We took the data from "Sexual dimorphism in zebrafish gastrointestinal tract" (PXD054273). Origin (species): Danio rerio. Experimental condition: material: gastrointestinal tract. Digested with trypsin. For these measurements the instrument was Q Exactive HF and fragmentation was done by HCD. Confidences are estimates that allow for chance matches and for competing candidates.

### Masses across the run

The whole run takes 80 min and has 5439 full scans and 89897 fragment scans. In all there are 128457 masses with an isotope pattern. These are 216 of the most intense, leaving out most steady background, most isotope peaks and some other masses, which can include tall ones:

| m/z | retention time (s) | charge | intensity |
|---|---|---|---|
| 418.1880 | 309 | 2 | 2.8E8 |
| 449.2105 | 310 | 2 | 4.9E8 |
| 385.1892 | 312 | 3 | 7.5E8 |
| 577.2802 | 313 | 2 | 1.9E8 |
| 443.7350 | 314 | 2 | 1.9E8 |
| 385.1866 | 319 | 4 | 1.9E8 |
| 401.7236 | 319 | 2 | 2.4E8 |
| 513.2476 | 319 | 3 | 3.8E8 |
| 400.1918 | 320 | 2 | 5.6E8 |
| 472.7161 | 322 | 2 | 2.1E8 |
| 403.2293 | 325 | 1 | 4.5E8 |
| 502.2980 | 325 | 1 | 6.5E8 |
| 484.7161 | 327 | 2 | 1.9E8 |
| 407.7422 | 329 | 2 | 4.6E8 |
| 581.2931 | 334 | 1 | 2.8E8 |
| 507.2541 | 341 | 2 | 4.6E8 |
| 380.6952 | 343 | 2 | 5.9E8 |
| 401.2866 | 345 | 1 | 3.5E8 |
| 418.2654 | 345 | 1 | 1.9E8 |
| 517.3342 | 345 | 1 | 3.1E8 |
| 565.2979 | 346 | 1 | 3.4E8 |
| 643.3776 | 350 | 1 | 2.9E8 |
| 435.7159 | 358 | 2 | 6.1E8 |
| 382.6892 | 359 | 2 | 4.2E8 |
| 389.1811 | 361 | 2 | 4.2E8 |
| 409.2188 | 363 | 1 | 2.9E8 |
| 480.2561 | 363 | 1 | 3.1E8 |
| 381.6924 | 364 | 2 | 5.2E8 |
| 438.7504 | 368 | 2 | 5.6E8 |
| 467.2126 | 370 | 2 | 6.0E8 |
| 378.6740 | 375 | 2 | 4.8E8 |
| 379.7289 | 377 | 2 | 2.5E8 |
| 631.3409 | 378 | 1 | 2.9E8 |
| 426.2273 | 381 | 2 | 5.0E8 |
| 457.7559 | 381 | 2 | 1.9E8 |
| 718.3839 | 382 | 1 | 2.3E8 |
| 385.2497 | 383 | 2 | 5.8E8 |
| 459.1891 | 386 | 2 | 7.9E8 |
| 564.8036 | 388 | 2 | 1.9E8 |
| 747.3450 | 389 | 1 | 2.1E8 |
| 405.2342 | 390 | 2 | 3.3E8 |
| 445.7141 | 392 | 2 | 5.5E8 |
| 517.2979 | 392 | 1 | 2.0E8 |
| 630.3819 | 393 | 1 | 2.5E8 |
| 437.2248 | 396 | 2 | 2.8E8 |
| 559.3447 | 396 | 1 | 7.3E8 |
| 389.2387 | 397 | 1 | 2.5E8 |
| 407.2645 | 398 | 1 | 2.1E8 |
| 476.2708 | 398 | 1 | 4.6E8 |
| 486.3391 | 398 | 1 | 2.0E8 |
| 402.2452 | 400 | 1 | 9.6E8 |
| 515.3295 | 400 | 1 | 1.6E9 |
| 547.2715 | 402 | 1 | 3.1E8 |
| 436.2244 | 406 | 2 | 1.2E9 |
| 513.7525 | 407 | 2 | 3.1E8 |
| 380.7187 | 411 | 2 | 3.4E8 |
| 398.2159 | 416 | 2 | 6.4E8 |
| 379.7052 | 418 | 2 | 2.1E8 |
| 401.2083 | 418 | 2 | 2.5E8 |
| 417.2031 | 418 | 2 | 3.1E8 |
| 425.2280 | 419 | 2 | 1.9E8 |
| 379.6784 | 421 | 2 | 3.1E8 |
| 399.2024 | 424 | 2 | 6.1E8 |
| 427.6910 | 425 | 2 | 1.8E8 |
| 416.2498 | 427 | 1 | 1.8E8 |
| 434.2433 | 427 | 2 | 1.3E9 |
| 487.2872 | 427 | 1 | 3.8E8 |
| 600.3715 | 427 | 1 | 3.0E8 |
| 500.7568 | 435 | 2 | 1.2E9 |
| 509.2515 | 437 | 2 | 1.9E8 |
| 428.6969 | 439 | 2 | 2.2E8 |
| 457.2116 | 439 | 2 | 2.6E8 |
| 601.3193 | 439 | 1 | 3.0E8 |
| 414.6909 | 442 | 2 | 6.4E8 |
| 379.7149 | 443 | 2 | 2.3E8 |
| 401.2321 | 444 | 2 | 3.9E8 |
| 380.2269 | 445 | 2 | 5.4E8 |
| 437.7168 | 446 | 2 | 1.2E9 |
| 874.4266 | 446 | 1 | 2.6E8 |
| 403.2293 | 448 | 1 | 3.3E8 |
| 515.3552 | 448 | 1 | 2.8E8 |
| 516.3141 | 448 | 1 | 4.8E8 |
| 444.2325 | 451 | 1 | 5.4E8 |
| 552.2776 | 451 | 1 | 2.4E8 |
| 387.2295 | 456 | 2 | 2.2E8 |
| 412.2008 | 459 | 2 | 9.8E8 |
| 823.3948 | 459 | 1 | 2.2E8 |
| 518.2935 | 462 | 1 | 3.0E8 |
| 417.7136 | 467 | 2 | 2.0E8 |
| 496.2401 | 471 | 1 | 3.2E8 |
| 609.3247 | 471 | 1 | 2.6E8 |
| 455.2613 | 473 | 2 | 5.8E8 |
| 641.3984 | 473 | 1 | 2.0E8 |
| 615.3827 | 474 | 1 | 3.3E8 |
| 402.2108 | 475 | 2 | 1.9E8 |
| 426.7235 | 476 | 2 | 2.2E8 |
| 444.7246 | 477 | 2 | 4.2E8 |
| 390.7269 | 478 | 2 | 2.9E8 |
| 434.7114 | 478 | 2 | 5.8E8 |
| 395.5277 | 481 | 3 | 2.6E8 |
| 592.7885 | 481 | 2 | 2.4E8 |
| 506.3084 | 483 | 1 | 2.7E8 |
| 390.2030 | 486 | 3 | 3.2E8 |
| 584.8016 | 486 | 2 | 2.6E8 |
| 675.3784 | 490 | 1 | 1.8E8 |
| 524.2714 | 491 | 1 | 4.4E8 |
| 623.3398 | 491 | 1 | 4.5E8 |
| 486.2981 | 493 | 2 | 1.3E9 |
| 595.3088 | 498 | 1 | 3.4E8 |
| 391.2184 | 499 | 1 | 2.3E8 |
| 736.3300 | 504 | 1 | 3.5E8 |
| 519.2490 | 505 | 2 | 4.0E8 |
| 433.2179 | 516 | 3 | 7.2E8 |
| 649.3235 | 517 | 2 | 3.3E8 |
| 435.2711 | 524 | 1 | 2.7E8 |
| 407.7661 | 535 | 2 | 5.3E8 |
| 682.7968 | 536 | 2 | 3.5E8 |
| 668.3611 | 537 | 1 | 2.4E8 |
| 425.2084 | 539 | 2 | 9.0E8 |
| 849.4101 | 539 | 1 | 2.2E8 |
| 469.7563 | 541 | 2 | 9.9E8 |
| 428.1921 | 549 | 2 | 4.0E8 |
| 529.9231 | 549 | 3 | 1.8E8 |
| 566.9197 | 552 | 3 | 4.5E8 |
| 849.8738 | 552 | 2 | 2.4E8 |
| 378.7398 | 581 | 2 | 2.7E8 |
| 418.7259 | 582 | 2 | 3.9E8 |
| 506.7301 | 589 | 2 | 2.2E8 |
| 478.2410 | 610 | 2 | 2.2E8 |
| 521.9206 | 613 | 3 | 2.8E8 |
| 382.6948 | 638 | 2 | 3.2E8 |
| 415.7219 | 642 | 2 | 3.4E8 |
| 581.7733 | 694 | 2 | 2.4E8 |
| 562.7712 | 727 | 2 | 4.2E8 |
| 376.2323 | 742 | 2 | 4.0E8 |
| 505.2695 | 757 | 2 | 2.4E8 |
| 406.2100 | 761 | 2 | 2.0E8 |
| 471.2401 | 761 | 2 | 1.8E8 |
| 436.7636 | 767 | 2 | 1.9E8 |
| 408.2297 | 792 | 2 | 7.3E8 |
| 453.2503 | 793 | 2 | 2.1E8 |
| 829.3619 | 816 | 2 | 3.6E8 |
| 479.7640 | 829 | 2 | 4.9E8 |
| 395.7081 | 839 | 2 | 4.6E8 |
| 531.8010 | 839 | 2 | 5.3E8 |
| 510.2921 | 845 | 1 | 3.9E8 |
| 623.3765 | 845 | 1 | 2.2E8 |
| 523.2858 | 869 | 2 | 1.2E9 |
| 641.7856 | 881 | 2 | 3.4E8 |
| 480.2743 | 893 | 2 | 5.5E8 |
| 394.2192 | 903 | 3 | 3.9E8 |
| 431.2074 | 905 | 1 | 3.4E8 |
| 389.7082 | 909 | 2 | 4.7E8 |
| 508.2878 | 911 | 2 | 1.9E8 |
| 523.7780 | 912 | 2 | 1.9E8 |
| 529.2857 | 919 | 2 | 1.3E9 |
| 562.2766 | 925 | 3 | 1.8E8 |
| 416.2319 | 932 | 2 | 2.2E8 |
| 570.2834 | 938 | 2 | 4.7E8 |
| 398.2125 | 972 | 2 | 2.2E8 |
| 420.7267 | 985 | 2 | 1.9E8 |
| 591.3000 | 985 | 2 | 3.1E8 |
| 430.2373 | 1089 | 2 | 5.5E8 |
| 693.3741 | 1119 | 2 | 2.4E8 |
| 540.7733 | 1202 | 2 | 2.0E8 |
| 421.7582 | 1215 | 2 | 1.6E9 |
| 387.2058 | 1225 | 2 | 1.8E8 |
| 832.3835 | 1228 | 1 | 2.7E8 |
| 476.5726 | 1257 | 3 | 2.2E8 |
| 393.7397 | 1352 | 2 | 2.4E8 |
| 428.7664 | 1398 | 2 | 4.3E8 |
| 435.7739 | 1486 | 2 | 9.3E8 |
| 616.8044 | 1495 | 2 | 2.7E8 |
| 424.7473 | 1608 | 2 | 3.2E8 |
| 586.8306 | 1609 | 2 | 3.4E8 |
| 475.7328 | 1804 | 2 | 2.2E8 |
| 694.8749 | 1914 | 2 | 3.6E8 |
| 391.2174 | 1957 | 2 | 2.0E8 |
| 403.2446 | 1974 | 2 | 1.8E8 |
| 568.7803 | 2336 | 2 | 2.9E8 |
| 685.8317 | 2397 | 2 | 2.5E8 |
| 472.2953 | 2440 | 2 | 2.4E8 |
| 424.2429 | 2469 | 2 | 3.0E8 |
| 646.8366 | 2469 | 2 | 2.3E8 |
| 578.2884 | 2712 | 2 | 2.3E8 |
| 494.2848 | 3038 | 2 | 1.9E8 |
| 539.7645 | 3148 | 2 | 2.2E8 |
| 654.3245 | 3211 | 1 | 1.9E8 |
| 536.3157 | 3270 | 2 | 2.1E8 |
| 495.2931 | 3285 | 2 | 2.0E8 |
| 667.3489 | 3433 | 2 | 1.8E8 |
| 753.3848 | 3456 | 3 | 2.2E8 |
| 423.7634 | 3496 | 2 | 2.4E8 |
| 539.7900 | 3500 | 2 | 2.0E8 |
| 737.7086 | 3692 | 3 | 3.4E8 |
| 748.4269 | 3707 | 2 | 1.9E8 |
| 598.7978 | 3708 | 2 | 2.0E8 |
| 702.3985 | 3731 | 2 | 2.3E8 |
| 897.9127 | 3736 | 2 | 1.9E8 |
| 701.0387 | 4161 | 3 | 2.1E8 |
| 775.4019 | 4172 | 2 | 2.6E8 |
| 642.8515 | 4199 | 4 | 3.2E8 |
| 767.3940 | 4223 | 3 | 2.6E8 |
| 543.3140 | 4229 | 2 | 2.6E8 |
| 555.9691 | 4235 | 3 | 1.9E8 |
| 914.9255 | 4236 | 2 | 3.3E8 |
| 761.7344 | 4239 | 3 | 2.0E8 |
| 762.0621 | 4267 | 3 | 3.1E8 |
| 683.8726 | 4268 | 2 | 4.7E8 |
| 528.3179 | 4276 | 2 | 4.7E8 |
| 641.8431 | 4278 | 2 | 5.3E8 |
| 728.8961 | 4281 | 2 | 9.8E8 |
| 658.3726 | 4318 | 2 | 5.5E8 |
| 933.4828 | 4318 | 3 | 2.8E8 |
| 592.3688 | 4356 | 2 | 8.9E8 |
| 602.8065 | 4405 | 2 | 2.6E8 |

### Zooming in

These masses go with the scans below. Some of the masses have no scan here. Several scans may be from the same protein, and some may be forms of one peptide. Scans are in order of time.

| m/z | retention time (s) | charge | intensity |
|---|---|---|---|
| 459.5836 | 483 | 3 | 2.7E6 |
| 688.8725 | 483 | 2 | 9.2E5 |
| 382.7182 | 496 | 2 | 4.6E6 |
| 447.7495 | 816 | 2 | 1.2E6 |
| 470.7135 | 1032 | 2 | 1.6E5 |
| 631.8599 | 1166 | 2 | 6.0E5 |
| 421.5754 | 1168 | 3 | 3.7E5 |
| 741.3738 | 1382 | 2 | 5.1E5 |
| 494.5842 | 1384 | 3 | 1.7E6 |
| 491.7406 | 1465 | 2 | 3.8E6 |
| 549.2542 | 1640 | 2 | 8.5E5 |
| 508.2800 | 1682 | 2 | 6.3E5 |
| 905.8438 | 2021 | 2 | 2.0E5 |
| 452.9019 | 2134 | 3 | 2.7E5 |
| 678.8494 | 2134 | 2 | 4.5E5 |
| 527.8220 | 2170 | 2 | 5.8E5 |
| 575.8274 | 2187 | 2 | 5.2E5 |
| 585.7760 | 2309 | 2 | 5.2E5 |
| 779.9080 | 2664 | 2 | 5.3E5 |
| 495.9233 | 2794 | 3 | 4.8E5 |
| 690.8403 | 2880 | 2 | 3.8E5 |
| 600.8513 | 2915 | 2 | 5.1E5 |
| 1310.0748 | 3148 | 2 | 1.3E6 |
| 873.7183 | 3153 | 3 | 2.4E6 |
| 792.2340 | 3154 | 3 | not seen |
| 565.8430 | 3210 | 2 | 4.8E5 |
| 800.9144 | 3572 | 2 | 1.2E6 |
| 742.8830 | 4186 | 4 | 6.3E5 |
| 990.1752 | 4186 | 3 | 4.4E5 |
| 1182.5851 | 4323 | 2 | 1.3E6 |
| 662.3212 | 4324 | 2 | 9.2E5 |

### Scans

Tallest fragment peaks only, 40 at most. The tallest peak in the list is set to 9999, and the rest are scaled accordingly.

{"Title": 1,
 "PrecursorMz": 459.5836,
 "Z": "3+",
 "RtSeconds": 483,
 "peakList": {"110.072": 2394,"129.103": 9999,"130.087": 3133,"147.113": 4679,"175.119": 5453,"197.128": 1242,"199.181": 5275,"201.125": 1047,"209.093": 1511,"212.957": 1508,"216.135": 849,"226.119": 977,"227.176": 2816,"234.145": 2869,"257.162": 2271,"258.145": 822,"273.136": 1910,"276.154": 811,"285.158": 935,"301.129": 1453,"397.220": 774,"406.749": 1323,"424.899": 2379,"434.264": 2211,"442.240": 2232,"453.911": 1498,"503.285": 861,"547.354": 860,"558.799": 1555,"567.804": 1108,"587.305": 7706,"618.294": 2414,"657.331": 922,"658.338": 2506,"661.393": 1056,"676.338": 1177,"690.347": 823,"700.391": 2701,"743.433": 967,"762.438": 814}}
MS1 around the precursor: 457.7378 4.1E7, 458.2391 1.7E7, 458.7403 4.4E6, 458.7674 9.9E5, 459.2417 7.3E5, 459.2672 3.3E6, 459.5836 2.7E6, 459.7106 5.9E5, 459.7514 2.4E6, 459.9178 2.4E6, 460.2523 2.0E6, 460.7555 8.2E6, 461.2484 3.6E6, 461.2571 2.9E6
Sequence: NKEDKTNISISK, confident
Source protein: Trypsin inhibitor ClTI-1-like (LOC108192158, A0AC58H759)
Labelled peaks:
  129.103 y1-H2O
  130.087 y1-NH3
  147.113 y1
  216.135 y2-H2O
  226.119 b2-NH3
  234.145 y2
  434.264 y4
  453.911 parent-NH3+++
  503.285 y9++
  547.354 y5
  558.799 y10-H2O++
  567.804 y10++
  661.393 y6
  762.438 y7

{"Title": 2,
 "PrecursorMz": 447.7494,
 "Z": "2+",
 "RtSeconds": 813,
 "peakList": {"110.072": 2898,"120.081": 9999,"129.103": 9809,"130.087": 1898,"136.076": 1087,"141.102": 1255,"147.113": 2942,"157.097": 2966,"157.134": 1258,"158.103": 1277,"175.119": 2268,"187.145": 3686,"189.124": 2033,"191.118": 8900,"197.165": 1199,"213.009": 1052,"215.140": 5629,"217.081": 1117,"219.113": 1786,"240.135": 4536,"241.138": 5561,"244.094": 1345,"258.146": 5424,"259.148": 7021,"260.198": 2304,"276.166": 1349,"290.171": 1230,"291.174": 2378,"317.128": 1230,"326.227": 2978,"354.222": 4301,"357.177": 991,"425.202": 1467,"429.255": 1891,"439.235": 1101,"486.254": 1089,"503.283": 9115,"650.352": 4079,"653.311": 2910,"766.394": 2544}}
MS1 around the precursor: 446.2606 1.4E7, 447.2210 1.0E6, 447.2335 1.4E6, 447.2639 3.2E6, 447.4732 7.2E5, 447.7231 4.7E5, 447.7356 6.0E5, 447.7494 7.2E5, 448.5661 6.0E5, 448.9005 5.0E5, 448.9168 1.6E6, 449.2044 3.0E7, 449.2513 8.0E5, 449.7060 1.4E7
Sequence: KLLDYDK, fairly confident
Source protein: Cadherin-related family member 5 isoform X1 (cdhr5b, A0A8M6YYJ8)
Labelled peaks:
  129.103 y1-H2O
  130.087 y1-NH3
  136.076 imm(Y)
  147.113 y1
  425.202 y3
  439.235 parent-NH3++
  653.311 y5
  766.394 y6

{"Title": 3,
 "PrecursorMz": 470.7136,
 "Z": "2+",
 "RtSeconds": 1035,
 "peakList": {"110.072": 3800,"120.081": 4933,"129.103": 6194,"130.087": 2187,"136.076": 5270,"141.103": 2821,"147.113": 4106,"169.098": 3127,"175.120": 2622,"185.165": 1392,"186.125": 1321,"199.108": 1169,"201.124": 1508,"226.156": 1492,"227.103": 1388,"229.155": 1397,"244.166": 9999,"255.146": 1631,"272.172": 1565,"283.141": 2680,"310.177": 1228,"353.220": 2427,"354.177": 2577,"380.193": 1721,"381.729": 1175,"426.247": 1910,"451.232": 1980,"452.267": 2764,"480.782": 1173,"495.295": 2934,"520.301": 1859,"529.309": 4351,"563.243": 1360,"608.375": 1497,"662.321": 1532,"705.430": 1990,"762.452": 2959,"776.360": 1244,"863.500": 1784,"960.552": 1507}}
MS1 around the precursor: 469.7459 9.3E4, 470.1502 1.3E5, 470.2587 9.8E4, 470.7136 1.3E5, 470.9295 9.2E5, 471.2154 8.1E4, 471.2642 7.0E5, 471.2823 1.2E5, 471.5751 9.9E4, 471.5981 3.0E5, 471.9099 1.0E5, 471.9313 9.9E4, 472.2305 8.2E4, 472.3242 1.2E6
Sequence: YNVMC[Carbamidomethyl]PR isolated at M+1, fairly confident
Source protein: Trypsin inhibitor ClTI-1-like (LOC108192158, A0AC58H759)
Labelled peaks:
  136.076 imm(Y)
  175.120 y1
  255.146 y2-NH3
  272.172 y2
  563.243 y4
  662.321 y5
  776.360 y6

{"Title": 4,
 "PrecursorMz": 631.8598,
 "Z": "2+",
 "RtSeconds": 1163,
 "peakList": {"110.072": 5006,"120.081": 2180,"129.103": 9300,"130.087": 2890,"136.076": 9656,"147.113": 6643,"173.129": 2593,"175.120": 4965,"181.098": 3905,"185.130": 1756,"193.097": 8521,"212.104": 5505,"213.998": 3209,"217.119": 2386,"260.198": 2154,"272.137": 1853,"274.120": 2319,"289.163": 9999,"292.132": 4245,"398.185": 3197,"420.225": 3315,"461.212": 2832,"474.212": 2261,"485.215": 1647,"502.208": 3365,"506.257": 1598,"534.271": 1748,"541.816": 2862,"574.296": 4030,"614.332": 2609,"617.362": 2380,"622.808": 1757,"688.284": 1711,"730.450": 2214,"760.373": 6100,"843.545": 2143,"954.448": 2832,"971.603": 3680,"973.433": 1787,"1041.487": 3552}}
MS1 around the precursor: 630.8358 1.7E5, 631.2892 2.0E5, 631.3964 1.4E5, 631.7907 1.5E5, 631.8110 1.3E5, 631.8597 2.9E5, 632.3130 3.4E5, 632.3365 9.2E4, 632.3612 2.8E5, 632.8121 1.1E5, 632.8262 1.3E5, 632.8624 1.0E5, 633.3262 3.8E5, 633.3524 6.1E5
Sequence: YQQLIKDNIK, confident
Source protein: Methylmalonate-semialdehyde/malonate-semialdehyde dehydrogenase [acylating], mitochondrial (aldh6a1, Q6DHT4)
Labelled peaks:
  129.103 y1-H2O
  130.087 y1-NH3
  136.076 imm(Y)
  147.113 y1
  260.198 y2
  274.120 b2-H2O
  292.132 b2
  541.816 y9-NH3++
  617.362 y5
  730.450 y6
  843.545 y7
  971.603 y8

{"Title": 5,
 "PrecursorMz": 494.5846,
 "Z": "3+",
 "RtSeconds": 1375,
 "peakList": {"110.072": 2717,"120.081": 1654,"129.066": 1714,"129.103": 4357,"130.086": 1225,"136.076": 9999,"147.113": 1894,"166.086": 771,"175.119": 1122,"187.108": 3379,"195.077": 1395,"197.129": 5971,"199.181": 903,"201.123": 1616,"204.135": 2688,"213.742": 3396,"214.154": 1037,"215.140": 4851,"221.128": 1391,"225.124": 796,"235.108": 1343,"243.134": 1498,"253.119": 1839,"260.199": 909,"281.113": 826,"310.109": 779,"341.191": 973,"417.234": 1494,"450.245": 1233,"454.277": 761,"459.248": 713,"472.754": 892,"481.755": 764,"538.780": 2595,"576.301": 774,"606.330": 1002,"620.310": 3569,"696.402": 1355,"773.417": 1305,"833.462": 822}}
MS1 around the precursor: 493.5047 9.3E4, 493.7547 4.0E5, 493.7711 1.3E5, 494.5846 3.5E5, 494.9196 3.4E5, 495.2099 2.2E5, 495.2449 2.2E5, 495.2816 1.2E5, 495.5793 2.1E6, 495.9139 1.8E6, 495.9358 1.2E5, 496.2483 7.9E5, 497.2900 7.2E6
Sequence: EIYNEHELLHGK, confident
Source protein: Eukaryotic translation initiation factor 3 subunit E-A (eif3ea, Q6DRI1)
Labelled peaks:
  110.072 imm(H)
  129.103 y1-H2O
  130.086 y1-NH3
  136.076 imm(Y)
  147.113 y1
  187.108 y2-NH3
  204.135 y2
  215.140 a2
  225.124 b2-H2O
  243.134 b2
  341.191 y3
  417.234 y7++
  454.277 y4
  472.754 y8-H2O++
  481.755 y8++
  538.780 y9++
  620.310 y10++
  696.402 y6
  833.462 y7

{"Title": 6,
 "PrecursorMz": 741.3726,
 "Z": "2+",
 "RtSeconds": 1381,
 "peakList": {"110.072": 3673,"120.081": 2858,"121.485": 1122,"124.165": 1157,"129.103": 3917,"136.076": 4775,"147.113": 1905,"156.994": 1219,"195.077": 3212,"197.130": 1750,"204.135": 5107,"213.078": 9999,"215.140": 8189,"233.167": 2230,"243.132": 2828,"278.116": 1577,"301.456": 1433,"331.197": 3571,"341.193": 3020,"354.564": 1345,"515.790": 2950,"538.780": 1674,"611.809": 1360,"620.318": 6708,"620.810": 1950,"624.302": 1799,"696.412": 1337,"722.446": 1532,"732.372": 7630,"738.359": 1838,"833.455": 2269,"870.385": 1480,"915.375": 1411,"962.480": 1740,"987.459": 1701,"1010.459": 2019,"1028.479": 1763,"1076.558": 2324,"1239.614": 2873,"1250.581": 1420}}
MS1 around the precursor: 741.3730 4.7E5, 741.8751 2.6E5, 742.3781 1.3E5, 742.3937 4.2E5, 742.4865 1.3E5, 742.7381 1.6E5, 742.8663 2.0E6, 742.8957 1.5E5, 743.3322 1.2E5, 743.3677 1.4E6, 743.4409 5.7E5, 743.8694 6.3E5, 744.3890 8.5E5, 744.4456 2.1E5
Same neutral mass as scan 5, in a different charge state and at about the same time. Recurring here: scan 5's b2, y1, y2, y3, y6, y7, y9++ and y10++.
Sequence: EIYNEHELLHGK, confident
Source protein: Eukaryotic translation initiation factor 3 subunit E-A (eif3ea, Q6DRI1)
Labelled peaks:
  110.072 imm(H)
  129.103 y1-H2O
  136.076 imm(Y)
  147.113 y1
  204.135 y2
  215.140 a2
  243.132 b2
  278.116 int. YN
  341.193 y3
  538.780 y9++
  620.318 y10++
  696.412 y6
  732.372 parent-H2O++
  833.455 y7
  915.375 b7
  1010.459 b8-H2O
  1028.479 b8
  1076.558 y9
  1239.614 y10

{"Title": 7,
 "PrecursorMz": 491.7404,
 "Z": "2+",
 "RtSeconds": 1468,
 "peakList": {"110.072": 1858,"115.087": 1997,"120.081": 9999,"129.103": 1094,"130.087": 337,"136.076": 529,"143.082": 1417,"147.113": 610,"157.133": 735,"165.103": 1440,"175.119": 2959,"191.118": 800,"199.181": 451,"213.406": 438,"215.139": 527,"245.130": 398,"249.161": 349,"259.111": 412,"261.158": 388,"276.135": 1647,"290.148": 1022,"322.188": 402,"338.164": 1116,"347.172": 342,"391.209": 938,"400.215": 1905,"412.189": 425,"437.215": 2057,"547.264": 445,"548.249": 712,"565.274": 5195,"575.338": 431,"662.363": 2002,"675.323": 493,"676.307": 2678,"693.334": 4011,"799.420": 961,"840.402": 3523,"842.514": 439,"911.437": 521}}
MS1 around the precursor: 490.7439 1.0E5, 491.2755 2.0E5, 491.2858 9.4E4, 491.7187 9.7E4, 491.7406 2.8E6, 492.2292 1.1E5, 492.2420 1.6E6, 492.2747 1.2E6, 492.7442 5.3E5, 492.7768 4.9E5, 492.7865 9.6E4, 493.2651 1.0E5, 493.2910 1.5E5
Sequence: AAFQQFDR, confident
Source protein: Peflin (pef1, Q6DC93)
Labelled peaks:
  115.087 a2
  120.081 imm(F)
  143.082 b2
  175.119 y1
  276.135 int. FQ
  290.148 b3
  338.164 y5-H2O++
  347.172 y5++
  412.189 y6-NH3++
  437.215 y3
  547.264 y4-H2O
  548.249 y4-NH3
  565.274 y4
  675.323 b6-H2O
  676.307 b6-NH3
  693.334 b6
  840.402 y6
  911.437 y7

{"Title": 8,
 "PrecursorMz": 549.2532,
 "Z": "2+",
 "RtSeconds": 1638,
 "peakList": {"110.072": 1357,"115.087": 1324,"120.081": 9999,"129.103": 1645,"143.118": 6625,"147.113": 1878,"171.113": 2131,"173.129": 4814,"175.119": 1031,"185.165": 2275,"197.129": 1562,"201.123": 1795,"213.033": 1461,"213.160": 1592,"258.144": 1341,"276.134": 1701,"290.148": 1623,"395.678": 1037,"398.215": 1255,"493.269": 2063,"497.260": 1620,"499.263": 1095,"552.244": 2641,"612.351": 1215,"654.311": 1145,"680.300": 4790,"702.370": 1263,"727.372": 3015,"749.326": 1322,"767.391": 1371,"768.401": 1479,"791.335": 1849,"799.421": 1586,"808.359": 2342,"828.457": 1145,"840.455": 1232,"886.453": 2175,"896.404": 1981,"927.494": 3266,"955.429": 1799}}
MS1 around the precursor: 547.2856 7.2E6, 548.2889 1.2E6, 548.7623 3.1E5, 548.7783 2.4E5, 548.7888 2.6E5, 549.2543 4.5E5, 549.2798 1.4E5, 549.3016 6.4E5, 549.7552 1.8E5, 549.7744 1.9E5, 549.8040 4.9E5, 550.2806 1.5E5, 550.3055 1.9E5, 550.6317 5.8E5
Relative to scan 7, this peptide measures about 115.03 Da heavier. Recurring here: scan 7's b3. Moved by the same mass: scan 7's b6 to 808.359 (b7 here), y3 to 552.244 (y4 here), y4 to 680.300 (y5 here), y6 to 955.429 (y7 here).
Sequence: AAFQQFDRD, confident
Source protein: Peflin (pef1, Q6DC93)
Labelled peaks:
  115.087 a2
  120.081 imm(F)
  290.148 b3
  395.678 y6-H2O++
  552.244 y4
  680.300 y5
  791.335 b7-NH3
  808.359 b7
  955.429 y7

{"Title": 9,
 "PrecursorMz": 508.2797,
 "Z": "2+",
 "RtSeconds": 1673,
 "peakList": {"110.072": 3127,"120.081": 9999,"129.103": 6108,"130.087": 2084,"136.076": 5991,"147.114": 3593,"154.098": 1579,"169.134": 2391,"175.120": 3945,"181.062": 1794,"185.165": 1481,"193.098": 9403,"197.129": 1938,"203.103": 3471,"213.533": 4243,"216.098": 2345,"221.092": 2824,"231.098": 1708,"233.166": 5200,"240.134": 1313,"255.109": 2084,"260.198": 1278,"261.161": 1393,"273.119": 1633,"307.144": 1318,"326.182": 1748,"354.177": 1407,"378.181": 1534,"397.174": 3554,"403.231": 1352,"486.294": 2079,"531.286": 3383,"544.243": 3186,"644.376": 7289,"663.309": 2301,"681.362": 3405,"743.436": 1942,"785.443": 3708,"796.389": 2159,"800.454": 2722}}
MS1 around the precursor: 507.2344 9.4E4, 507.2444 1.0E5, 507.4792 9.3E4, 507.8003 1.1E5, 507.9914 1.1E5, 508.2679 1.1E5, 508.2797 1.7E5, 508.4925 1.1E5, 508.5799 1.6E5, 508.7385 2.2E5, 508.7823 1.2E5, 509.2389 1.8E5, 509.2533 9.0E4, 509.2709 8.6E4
Sequence: GGTGVLQLDR, confident
Source protein: Peflin (pef1, Q6DC93)
Labelled peaks:
  175.120 y1
  216.098 b3
  255.109 b4-H2O
  273.119 b4
  354.177 b5-H2O
  403.231 y3
  531.286 y4
  644.376 y5
  743.436 y6
  800.454 y7

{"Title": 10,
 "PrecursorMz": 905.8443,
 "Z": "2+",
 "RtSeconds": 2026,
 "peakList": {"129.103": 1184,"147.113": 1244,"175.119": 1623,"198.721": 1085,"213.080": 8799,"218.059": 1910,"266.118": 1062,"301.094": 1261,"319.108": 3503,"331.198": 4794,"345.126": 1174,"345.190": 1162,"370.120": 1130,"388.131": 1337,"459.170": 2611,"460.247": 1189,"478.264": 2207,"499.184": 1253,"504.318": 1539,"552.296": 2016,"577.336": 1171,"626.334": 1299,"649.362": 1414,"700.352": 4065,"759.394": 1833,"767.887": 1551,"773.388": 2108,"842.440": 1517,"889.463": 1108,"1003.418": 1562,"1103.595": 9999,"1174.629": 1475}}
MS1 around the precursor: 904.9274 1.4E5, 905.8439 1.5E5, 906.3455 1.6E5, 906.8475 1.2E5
Sequence: unassigned

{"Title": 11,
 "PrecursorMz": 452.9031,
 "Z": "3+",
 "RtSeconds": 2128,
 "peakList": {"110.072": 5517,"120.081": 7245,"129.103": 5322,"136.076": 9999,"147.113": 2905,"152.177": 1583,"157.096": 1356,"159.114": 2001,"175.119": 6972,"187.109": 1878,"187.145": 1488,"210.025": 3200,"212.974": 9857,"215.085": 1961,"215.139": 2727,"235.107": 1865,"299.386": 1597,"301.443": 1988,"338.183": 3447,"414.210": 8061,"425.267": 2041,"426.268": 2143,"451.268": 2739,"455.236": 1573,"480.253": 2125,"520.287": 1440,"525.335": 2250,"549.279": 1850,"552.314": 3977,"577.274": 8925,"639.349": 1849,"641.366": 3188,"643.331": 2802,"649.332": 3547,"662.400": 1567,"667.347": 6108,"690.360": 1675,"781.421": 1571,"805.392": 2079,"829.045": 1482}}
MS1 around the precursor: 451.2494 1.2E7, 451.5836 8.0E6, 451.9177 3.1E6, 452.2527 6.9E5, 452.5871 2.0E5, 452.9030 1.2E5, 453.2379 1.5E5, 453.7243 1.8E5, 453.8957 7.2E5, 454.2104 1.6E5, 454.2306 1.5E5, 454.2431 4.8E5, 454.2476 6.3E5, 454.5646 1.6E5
Sequence: RQEYLDTLYR, confident
Source protein: Eukaryotic translation initiation factor 3 subunit E-A (eif3ea, Q6DRI1) (or a close relative)
Labelled peaks:
  136.076 imm(Y)
  175.119 y1
  187.145 int. TL-CO
  215.139 int. TL
  338.183 y2
  414.210 b3
  451.268 y3
  549.279 a4
  552.314 y4
  577.274 b4
  649.332 y5-H2O
  667.347 y5
  690.360 b5
  805.392 b6

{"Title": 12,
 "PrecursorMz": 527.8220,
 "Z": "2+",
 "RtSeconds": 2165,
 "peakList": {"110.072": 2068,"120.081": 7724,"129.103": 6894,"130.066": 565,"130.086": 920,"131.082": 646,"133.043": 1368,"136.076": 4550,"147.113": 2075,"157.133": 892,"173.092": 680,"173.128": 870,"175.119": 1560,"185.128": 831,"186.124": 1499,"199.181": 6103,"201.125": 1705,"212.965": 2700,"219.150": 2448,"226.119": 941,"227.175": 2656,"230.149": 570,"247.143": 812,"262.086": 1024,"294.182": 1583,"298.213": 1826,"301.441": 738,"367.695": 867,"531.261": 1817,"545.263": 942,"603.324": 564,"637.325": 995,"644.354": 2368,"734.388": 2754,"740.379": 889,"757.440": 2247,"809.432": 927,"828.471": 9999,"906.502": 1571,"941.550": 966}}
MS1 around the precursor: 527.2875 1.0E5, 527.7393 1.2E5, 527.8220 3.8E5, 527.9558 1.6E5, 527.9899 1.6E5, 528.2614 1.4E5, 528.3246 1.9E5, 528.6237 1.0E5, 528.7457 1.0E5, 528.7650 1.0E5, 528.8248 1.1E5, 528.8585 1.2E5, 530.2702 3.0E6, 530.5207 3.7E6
Sequence: IIALLNNQR, fairly confident
Source protein: Fibronectin (fn1b, A2CEW3)
Labelled peaks:
  175.119 y1
  199.181 a2
  227.175 b2
  298.213 b3
  531.261 y4
  644.354 y5
  757.440 y6
  828.471 y7
  941.550 y8

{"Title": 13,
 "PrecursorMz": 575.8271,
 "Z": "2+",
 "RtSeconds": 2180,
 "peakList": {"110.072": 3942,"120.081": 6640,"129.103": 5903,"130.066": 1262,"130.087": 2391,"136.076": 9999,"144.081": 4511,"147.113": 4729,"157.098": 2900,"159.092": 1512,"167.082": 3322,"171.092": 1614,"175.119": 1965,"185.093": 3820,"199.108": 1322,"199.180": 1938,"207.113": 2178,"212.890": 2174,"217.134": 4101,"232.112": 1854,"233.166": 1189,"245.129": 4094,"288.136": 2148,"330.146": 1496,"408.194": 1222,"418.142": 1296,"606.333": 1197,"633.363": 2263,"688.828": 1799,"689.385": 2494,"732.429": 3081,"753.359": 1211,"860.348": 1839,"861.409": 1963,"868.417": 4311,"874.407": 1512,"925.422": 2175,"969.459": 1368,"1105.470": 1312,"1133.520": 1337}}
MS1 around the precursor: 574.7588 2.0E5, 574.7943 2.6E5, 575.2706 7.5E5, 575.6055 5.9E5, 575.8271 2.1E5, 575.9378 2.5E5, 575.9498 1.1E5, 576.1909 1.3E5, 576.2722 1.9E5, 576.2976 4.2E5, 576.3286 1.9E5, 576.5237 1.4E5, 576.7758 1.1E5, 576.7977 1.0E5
Sequence: GTFLVTQAVSK, leaning
Source protein: (3R)-3-hydroxyacyl-CoA dehydrogenase (hsd17b8, Q561S1), if the peptide is right
Labelled peaks:
  120.081 imm(F)
  129.103 y1-H2O
  130.087 y1-NH3
  147.113 y1
  288.136 b3-H2O
  633.363 y6
  732.429 y7

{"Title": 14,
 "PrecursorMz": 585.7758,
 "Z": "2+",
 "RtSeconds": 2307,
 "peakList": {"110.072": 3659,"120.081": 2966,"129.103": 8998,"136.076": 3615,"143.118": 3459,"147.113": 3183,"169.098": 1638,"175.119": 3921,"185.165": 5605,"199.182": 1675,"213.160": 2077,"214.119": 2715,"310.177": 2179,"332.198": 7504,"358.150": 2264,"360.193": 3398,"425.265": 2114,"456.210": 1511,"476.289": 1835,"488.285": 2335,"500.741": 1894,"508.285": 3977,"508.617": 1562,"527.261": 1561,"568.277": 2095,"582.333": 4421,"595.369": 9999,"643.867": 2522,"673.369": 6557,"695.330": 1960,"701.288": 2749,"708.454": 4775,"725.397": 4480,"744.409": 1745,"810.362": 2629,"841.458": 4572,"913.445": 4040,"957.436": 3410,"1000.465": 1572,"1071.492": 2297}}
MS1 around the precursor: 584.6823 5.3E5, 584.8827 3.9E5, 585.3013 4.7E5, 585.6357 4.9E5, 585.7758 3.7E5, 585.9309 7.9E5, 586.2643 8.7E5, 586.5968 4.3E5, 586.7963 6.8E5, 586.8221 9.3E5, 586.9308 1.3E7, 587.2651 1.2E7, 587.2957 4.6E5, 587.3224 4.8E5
Sequence: VNFDFDSAQK, fairly confident
Source protein: Eukaryotic translation initiation factor 3 subunit E-A (eif3ea, Q6DRI1)
Labelled peaks:
  120.081 imm(F)
  129.103 y1-H2O
  147.113 y1
  214.119 b2
  695.330 y6
  810.362 y7
  957.436 y8
  1071.492 y9

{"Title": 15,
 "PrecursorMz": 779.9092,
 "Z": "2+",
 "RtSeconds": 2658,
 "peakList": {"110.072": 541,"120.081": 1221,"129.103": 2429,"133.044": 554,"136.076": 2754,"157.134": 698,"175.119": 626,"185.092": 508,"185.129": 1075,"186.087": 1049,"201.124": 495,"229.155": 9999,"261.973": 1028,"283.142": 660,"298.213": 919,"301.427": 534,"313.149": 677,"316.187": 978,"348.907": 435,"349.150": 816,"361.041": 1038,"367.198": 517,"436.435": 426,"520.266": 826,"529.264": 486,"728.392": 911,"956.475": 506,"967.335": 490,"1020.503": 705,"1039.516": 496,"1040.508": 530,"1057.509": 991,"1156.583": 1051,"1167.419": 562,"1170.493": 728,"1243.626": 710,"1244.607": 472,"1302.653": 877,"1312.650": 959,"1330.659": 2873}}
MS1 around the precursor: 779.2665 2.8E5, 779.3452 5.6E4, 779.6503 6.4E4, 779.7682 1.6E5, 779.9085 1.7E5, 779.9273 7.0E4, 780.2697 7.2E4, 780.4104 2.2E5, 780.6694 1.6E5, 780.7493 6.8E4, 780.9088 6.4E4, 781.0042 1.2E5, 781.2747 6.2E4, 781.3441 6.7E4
Sequence: LRETIDNNTVSSPL, fairly confident
Source protein: Eukaryotic translation initiation factor 3 subunit E-A (eif3ea, Q6DRI1) (or a close relative)
Labelled peaks:
  185.092 int. SP
  201.124 int. TV
  229.155 y2
  316.187 y3
  520.266 b9-H2O++
  529.264 b9++
  728.392 b6
  956.475 b8
  1039.516 b9-H2O
  1040.508 b9-NH3
  1057.509 b9
  1156.583 b10
  1243.626 b11
  1302.653 a12
  1312.650 b12-H2O
  1330.659 b12

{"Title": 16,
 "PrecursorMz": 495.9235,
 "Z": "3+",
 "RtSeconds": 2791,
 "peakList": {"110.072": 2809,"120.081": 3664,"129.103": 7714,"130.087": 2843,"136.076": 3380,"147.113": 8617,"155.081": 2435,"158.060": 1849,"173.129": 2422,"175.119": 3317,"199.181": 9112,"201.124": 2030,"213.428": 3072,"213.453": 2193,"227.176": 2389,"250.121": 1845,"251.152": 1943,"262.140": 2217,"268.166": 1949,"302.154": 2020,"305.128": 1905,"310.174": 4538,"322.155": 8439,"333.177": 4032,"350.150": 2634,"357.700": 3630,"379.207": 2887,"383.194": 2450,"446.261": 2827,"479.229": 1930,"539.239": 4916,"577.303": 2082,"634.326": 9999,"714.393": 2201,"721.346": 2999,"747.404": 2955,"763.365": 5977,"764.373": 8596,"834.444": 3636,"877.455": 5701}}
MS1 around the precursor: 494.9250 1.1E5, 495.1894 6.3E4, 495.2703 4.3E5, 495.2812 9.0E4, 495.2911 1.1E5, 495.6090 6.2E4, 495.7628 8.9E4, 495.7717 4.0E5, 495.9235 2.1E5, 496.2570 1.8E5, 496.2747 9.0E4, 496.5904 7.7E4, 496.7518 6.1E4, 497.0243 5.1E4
Sequence: IHQC[Carbamidomethyl]ISIGMLADK, confident
Source protein: Eukaryotic translation initiation factor 3 subunit E-A (eif3ea, Q6DRI1)
Labelled peaks:
  110.072 imm(H)
  129.103 y1-H2O
  130.087 y1-NH3
  147.113 y1
  251.152 b2
  262.140 y2
  302.154 int. IGM
  333.177 y3
  379.207 b3
  446.261 y4
  539.239 b4
  577.303 y5
  634.326 y6
  721.346 b6-H2O
  747.404 y7
  834.444 y8

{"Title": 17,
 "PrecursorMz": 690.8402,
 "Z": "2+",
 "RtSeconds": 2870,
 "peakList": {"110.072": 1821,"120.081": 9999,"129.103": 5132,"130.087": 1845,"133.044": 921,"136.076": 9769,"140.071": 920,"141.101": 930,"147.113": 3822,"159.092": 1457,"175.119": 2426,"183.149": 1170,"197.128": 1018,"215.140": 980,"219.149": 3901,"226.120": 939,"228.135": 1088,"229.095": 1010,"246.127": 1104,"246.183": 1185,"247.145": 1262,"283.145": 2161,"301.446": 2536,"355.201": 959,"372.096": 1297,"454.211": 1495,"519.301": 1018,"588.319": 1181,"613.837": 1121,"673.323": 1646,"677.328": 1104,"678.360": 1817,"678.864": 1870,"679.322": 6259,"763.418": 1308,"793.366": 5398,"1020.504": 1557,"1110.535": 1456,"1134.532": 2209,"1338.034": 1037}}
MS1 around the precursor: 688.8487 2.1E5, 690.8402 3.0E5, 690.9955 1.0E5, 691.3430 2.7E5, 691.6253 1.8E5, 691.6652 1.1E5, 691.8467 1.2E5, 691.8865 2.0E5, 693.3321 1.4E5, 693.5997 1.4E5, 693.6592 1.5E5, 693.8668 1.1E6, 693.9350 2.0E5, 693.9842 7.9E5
Sequence: VFNNINPQC[Carbamidomethyl]FK, confident
Source protein: Trypsin inhibitor ClTI-1-like (LOC108192158, A0AC58H759)
Labelled peaks:
  120.081 imm(F)
  129.103 y1-H2O
  130.087 y1-NH3
  133.044 imm(C(cam))
  147.113 y1
  219.149 a2
  226.120 int. PQ
  228.135 int. NI
  229.095 int. NN
  247.145 b2
  454.211 y3
  588.319 b5
  679.322 y5
  793.366 y6
  1020.504 y8
  1134.532 y9

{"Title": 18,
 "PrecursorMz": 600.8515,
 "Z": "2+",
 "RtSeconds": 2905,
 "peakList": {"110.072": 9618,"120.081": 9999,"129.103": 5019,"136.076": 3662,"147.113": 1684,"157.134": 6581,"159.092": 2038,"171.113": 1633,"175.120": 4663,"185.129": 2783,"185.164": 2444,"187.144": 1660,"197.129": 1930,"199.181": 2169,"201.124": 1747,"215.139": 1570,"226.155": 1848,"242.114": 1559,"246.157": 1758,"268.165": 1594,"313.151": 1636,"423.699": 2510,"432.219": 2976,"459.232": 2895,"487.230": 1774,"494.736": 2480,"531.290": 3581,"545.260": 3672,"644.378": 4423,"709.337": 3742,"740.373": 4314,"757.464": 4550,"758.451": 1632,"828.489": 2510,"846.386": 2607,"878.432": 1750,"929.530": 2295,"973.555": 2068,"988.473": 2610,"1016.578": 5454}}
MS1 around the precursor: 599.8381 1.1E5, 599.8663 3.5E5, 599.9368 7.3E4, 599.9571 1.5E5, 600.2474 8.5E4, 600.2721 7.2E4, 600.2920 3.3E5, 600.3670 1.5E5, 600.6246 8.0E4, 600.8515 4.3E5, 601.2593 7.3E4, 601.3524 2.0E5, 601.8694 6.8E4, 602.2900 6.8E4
Sequence: ALSTAILVGEAR, confident
Source protein: Methylmalonate-semialdehyde/malonate-semialdehyde dehydrogenase [acylating], mitochondrial (aldh6a1, Q6DHT4)
Labelled peaks:
  157.134 a2
  175.120 y1
  185.129 b2
  246.157 y2
  432.219 y4
  531.290 y5
  644.378 y6
  757.464 y7
  828.489 y8
  929.530 y9
  1016.578 y10

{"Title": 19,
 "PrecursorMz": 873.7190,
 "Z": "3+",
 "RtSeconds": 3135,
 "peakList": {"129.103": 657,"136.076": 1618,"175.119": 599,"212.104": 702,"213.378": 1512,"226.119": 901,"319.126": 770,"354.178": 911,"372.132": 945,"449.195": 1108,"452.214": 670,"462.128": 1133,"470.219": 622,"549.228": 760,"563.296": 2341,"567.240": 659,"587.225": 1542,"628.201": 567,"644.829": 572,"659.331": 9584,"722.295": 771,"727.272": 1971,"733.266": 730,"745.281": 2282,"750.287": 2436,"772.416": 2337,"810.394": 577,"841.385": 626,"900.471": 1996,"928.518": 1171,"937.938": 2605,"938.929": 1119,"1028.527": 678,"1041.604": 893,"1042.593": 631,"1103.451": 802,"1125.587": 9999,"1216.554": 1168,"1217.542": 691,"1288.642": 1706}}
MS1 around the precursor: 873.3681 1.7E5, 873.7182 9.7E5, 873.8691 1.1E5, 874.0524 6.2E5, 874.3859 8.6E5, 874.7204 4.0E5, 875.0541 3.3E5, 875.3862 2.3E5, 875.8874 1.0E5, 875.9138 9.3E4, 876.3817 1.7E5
Sequence: ADDC[Carbamidomethyl]PSVPNC[Carbamidomethyl]SQYPQQLPIC[Carbamidomethyl]NR, fairly confident
Source protein: Si:dkey-203a12.2 (spink2.7, A0A0R4IW50)
Labelled peaks:
  136.076 imm(Y)
  175.119 y1
  212.104 int. PN
  226.119 int. PQ
  354.178 int. PQQ
  372.132 int. PNC[Carbamidomethyl]
  449.195 y3
  462.128 b4
  563.296 y9++
  587.225 int. PNC[Carbamidomethyl]SQ
  628.201 b6-H2O
  644.829 y10++
  659.331 y5
  727.272 b7-H2O
  745.281 b7
  750.287 int. PNC[Carbamidomethyl]SQY
  772.416 y6
  900.471 y7
  937.938 y15++
  1028.527 y8
  1125.587 y9
  1288.642 y10

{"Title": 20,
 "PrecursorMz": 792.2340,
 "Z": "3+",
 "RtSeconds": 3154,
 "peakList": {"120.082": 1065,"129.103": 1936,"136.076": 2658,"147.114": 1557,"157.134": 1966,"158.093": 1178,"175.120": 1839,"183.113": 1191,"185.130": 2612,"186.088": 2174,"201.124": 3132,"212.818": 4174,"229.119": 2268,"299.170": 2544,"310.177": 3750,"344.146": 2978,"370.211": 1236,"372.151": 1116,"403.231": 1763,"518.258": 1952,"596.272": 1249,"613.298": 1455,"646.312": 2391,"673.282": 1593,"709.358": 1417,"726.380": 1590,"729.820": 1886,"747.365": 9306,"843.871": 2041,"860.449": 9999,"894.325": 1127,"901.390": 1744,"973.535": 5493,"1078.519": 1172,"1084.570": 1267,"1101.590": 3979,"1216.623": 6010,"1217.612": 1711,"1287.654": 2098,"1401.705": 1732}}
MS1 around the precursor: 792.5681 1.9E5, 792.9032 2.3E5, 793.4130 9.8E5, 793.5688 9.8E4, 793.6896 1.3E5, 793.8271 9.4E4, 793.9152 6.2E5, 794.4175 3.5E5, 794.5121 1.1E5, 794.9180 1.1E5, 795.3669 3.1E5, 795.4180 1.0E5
Sequence: unassigned

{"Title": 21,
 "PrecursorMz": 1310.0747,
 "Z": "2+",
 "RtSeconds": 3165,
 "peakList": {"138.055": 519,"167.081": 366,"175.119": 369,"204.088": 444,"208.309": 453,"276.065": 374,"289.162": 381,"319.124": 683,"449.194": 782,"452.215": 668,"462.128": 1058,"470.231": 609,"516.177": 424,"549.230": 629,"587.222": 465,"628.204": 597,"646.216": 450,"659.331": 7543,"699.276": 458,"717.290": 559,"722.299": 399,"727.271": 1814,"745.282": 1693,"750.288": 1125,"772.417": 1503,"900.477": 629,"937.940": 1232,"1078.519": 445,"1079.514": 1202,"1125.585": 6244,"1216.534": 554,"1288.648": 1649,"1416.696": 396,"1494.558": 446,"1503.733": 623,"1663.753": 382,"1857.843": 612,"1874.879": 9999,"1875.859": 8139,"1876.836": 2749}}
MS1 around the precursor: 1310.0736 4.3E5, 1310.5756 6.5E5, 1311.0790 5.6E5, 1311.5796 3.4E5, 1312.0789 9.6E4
The same neutral mass as scan 19, in a different charge state and at about the same time. Shared peaks include scan 19's y1, y3, y5, y6, y7, y9, y10 and y15++.
Sequence: ADDC[Carbamidomethyl]PSVPNC[Carbamidomethyl]SQYPQQLPIC[Carbamidomethyl]NR, confident
Source protein: Si:dkey-203a12.2 (spink2.7, A0A0R4IW50)
Labelled peaks:
  175.119 y1
  276.065 int. DC[Carbamidomethyl]
  289.162 y2
  449.194 y3
  462.128 b4
  587.222 int. PNC[Carbamidomethyl]SQ
  628.204 b6-H2O
  646.216 b6
  659.331 y5
  717.290 a7
  727.271 b7-H2O
  745.282 b7
  750.288 int. PNC[Carbamidomethyl]SQY
  772.417 y6
  900.477 y7
  937.940 y15++
  1079.514 y18++
  1125.585 y9
  1288.648 y10
  1416.696 y11
  1494.558 b13
  1503.733 y12
  1663.753 y13
  1857.843 y15-NH3
  1874.879 y15

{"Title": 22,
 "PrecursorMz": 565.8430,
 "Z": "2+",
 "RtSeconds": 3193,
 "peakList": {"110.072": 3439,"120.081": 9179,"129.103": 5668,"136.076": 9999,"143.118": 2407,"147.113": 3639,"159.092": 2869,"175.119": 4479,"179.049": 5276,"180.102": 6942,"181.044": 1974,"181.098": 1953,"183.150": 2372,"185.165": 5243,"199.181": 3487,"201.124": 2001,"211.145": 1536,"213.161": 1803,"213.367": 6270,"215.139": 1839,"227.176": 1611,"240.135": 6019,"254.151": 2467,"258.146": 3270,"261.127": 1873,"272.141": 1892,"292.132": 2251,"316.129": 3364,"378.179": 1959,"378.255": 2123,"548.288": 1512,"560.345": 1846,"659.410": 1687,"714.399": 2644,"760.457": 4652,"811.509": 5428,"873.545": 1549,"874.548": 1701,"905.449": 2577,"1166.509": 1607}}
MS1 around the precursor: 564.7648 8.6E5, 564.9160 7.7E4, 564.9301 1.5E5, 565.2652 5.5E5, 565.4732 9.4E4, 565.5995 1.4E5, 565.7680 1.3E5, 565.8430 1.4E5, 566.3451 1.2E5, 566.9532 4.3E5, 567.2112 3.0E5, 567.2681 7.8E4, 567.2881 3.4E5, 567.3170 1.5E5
Sequence: GSIITVGSIVGK, fairly confident
Source protein: (3R)-3-hydroxyacyl-CoA dehydrogenase (hsd17b8, Q561S1)
Labelled peaks:
  129.103 y1-H2O
  147.113 y1
  240.135 b3-H2O
  258.146 b3
  560.345 y6
  659.410 y7
  760.457 y8
  873.545 y9
  874.548 y9 iso1

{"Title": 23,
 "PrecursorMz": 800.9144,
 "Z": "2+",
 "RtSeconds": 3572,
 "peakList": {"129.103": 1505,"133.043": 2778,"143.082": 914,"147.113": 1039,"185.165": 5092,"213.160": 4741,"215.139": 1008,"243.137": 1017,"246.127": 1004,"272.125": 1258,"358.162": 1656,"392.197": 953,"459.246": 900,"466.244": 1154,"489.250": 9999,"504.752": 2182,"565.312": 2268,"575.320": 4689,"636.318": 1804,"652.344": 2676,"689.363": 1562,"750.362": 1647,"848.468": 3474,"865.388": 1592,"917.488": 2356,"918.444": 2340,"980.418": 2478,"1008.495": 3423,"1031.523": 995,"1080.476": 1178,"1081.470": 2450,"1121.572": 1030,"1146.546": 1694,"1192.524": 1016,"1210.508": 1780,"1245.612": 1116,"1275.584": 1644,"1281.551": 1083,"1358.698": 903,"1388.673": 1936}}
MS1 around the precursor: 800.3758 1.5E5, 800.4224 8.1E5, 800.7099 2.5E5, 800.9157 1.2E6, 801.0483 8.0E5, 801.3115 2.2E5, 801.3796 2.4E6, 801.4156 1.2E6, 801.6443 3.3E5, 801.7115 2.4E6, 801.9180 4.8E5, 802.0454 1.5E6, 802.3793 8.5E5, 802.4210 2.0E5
Sequence: IVLEDINDNPPSFK, confident
Source protein: Cadherin-related family member 5 isoform X1 (cdhr5b, A0A8M6YYJ8)
Labelled peaks:
  129.103 y1-H2O
  147.113 y1
  185.165 a2
  213.160 b2
  358.162 int. LED
  575.320 y5
  689.363 y6
  1008.495 b9-H2O
  1031.523 y9
  1146.546 y10
  1275.584 y11
  1388.673 y12
Likely co-fragmented peptide: INTHVSPVC[Carbamidomethyl]LAETNDNFPGGMK (3+), giving y4 392.197, b4 466.244, y5 489.250, b5 565.312, y6 636.318, b6 652.344, y7 750.362, b8 848.468, y8 865.388, y10 1080.476

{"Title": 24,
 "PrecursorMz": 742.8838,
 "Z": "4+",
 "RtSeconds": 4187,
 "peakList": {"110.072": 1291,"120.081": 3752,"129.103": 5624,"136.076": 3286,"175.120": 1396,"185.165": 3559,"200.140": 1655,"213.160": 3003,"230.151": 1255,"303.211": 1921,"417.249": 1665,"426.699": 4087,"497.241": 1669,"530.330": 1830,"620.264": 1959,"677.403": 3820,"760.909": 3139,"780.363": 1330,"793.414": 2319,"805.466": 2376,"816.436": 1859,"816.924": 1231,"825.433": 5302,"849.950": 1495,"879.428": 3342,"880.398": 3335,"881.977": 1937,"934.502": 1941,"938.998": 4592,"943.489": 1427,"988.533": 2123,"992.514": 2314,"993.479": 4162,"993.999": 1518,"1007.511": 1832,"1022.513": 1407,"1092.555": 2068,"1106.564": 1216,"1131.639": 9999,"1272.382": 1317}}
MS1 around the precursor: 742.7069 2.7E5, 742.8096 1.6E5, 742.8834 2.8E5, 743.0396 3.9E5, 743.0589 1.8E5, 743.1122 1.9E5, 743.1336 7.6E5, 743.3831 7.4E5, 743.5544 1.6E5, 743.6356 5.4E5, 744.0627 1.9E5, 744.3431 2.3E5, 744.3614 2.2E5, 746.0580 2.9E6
Sequence: FDKDNPYLVNIEC[Carbamidomethyl]TKPGSTSTSLLLR, fairly confident
Source protein: Cadherin-related family member 5 isoform X1 (cdhr5b, A0A8M6YYJ8)
Labelled peaks:
  120.081 imm(F)
  136.076 imm(Y)
  175.120 y1
  185.165 int. LV-CO
  213.160 int. LV
  230.151 int. TK
  497.241 b8++
  620.264 b5
  760.909 y14++
  816.436 y15-H2O++
  816.924 y15-NH3++
  825.433 y15++
  880.398 b7
  881.977 y16++
  938.998 y17++
  988.533 y18++
  993.479 b8
  1092.555 b9
  1131.639 y11

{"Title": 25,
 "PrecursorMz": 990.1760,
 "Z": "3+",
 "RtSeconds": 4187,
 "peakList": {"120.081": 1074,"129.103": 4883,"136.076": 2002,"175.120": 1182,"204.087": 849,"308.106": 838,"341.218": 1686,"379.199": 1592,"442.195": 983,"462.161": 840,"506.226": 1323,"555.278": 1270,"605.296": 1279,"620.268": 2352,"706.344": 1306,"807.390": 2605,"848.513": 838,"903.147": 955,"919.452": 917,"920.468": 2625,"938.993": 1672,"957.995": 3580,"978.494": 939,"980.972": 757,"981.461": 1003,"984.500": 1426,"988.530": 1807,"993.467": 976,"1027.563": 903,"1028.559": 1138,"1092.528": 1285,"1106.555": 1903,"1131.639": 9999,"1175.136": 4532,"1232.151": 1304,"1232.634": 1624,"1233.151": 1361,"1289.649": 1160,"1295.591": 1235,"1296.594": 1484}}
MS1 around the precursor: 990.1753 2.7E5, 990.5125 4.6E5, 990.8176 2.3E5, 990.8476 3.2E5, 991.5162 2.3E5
Same neutral mass as scan 24, in a different charge state and at about the same time. Shared peaks include scan 24's b5, b8, y1, y11, y17++ and y18++.
Sequence: FDKDNPYLVNIEC[Carbamidomethyl]TKPGSTSTSLLLR, fairly confident
Source protein: Cadherin-related family member 5 isoform X1 (cdhr5b, A0A8M6YYJ8)
Labelled peaks:
  120.081 imm(F)
  136.076 imm(Y)
  175.120 y1
  506.226 b4
  620.268 b5
  919.452 b15++
  938.993 y17++
  984.500 parent-NH3+++
  988.530 y18++
  993.467 b8
  1092.528 b9
  1131.639 y11
  1175.136 y21++
  1232.151 y22++

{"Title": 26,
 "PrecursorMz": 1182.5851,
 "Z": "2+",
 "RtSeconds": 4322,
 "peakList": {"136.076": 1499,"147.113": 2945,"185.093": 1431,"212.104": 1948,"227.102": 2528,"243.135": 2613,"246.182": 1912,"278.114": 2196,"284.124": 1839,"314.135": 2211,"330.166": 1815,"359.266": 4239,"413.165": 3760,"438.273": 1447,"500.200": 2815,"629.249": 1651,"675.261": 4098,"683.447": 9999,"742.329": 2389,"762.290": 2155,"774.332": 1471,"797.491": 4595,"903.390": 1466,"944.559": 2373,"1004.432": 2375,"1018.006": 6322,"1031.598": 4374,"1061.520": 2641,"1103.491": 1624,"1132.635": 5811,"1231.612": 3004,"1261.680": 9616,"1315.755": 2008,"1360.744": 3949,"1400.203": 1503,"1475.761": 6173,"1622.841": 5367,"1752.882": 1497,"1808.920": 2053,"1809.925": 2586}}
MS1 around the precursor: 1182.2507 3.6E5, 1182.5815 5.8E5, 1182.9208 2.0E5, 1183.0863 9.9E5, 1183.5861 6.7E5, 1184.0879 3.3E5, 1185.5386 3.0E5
Sequence: LESPEGEFDVETSFNPNILVK, confident
Source protein: Cadherin-related family member 5 isoform X1 (cdhr5b, A0A8M6YYJ8)
Labelled peaks:
  147.113 y1
  185.093 int. SP
  212.104 int. NP
  227.102 int. PE
  243.135 b2
  246.182 y2
  284.124 int. PEG
  314.135 int. ESP
  330.166 b3
  359.266 y3
  413.165 int. PEGE
  438.273 int. PNIL
  675.261 int. PEGEFD
  683.447 y6
  742.329 b7
  797.491 y7
  944.559 y8
  1004.432 b9
  1018.006 y18++
  1031.598 y9
  1061.520 y19++
  1103.491 b10
  1132.635 y10
  1261.680 y11
  1360.744 y12
  1475.761 y13
  1622.841 y14
  1808.920 y16
  1809.925 y16 iso1

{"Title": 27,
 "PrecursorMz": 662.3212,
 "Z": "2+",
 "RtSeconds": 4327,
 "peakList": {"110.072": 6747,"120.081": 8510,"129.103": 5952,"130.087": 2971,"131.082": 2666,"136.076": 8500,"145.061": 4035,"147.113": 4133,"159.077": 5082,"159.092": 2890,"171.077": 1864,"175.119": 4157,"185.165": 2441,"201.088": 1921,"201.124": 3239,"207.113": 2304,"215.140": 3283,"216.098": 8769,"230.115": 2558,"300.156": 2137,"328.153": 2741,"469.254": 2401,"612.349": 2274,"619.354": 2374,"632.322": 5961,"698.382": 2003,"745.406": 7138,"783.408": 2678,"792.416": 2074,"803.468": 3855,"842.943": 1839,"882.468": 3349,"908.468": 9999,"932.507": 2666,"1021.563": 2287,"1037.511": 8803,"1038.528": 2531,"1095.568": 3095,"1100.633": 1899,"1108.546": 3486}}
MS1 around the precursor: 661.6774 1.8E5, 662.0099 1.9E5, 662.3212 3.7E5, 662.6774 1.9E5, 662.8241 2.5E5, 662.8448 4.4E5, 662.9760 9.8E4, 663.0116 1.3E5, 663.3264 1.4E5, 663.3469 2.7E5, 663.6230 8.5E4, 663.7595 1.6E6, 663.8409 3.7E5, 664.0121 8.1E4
Sequence: SGAAEYLYFFR, confident
Source protein: Eukaryotic translation initiation factor 3 subunit E-A (eif3ea, Q6DRI1) (or a close relative)
Labelled peaks:
  120.081 imm(F)
  136.076 imm(Y)
  145.061 b2
  175.119 y1
  201.088 int. AE
  216.098 b3
  469.254 y3
  632.322 y4
  745.406 y5
  908.468 y6
  1037.511 y7
  1108.546 y8

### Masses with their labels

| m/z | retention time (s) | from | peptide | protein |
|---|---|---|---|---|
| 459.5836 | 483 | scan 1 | NKEDKTNISISK | Trypsin inhibitor ClTI-1-like (A0AC58H759) |
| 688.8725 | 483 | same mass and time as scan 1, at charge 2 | NKEDKTNISISK | Trypsin inhibitor ClTI-1-like (A0AC58H759) |
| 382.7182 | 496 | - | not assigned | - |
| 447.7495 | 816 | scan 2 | KLLDYDK | cdhr5b |
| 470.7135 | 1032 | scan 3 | YNVMC[Carbamidomethyl]PR isolated at M+1 | Trypsin inhibitor ClTI-1-like (A0AC58H759) |
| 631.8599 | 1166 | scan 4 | YQQLIKDNIK | aldh6a1 |
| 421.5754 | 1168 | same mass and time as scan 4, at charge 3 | YQQLIKDNIK | aldh6a1 |
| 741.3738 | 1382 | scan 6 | EIYNEHELLHGK | eif3ea |
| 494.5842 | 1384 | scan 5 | EIYNEHELLHGK | eif3ea |
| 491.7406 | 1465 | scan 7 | AAFQQFDR | pef1 |
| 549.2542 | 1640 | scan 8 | AAFQQFDRD | pef1 |
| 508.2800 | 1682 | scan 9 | GGTGVLQLDR | pef1 |
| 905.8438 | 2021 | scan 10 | not assigned | - |
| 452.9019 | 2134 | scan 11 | RQEYLDTLYR | eif3ea (or a close relative) |
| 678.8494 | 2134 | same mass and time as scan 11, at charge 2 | RQEYLDTLYR | eif3ea (or a close relative) |
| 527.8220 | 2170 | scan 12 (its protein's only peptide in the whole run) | IIALLNNQR | fn1b (rests on one peptide) |
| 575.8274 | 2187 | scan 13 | GTFLVTQAVSK (uncertain) | hsd17b8, if the peptide is right |
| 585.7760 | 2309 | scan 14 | VNFDFDSAQK | eif3ea |
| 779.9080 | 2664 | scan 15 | LRETIDNNTVSSPL | eif3ea (or a close relative) |
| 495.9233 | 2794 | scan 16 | IHQC[Carbamidomethyl]ISIGMLADK | eif3ea |
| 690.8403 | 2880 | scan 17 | VFNNINPQC[Carbamidomethyl]FK | Trypsin inhibitor ClTI-1-like (A0AC58H759) |
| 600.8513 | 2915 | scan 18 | ALSTAILVGEAR | aldh6a1 |
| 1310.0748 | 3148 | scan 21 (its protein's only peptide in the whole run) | ADDC[Carbamidomethyl]PSVPNC[Carbamidomethyl]SQYPQQLPIC[Carbamidomethyl]NR | spink2.7 (rests on one peptide) |
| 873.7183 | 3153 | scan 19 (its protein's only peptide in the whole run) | ADDC[Carbamidomethyl]PSVPNC[Carbamidomethyl]SQYPQQLPIC[Carbamidomethyl]NR | spink2.7 (rests on one peptide) |
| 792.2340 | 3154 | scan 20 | not assigned | - |
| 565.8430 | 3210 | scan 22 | GSIITVGSIVGK | hsd17b8 |
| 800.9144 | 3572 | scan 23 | IVLEDINDNPPSFK | cdhr5b |
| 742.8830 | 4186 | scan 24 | FDKDNPYLVNIEC[Carbamidomethyl]TKPGSTSTSLLLR | cdhr5b |
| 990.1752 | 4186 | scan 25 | FDKDNPYLVNIEC[Carbamidomethyl]TKPGSTSTSLLLR | cdhr5b |
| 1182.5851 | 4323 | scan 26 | LESPEGEFDVETSFNPNILVK | cdhr5b |
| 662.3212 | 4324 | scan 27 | SGAAEYLYFFR | eif3ea (or a close relative) |

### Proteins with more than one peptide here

- Scans 1, 3 and 17: 3 peptides of Trypsin inhibitor ClTI-1-like (LOC108192158, A0AC58H759). These scans cover residues 23-40 and 63-74 of its 87 residues.
- Scans 2, 23, 24, 25 and 26: 4 peptides of Cadherin-related family member 5 isoform X1 (cdhr5b, A0A8M6YYJ8). These scans cover residues 90-129 and 165-192 of its 722 residues.
- Scans 4 and 18: 2 peptides of Methylmalonate-semialdehyde/malonate-semialdehyde dehydrogenase [acylating], mitochondrial (aldh6a1, Q6DHT4). These scans cover residues 98-107 and 309-320 of its 525 residues.
- Scans 5, 6, 11, 14, 15, 16 and 27: 6 peptides of Eukaryotic translation initiation factor 3 subunit E-A (eif3ea, Q6DRI1). These scans cover residues 30-41, 125-134, 146-156, 193-206, 302-311 and 348-360 of its 446 residues. 3 of the peptides could also come from a close relative.
- Scans 7, 8 and 9: 3 peptides of Peflin (pef1, Q6DC93). These scans cover residues 174-182 and 219-228 of its 270 residues.